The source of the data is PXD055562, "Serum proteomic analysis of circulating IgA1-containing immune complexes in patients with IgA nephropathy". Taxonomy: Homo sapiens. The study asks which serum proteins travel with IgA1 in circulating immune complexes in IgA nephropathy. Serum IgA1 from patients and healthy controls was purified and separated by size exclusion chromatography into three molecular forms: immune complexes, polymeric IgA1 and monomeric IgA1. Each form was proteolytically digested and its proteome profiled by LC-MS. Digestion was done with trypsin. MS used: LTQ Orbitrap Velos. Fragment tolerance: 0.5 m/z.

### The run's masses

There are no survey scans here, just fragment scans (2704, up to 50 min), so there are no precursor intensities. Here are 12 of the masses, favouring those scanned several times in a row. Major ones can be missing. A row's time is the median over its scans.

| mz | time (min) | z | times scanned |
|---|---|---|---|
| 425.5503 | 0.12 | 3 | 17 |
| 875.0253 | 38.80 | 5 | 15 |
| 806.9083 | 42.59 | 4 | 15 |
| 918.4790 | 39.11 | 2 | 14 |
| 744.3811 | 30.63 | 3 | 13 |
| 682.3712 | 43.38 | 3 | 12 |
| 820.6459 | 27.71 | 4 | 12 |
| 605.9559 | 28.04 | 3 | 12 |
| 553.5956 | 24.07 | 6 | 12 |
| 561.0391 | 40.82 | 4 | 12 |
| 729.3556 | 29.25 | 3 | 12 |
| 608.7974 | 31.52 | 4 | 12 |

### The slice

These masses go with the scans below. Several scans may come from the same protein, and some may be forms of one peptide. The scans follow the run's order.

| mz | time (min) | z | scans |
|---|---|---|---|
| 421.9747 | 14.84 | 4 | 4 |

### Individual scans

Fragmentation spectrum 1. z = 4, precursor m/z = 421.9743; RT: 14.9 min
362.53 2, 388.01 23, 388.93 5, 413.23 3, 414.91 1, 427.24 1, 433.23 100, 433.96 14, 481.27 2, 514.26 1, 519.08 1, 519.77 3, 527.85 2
Proposed sequence: SNVSRYAEFKNITR
Estimated probability: 0.60
Protein: Rab proteins geranylgeranyltransferase component A 1 (CHM, P24386), if the peptide is right
Matched peaks: 388.01 b4; 388.93 b4 13C; 433.23 b11+++ or y10+++

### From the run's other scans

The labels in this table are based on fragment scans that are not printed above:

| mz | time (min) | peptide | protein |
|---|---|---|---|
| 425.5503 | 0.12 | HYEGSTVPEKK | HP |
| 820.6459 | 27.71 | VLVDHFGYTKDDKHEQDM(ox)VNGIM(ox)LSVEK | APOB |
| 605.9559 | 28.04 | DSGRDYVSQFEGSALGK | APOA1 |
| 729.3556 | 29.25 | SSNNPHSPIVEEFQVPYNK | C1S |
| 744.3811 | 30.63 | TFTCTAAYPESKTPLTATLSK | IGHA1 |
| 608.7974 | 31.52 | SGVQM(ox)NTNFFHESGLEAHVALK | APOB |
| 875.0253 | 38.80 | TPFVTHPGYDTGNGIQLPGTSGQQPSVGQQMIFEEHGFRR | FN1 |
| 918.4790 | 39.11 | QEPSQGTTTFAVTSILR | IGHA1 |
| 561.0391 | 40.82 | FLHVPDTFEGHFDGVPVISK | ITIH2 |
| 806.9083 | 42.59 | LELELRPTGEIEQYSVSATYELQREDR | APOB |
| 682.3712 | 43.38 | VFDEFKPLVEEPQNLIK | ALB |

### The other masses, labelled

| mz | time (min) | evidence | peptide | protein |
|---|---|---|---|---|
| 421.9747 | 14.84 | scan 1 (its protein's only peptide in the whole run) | SNVSRYAEFKNITR (uncertain) | CHM, if the peptide is right (rests on one peptide) |
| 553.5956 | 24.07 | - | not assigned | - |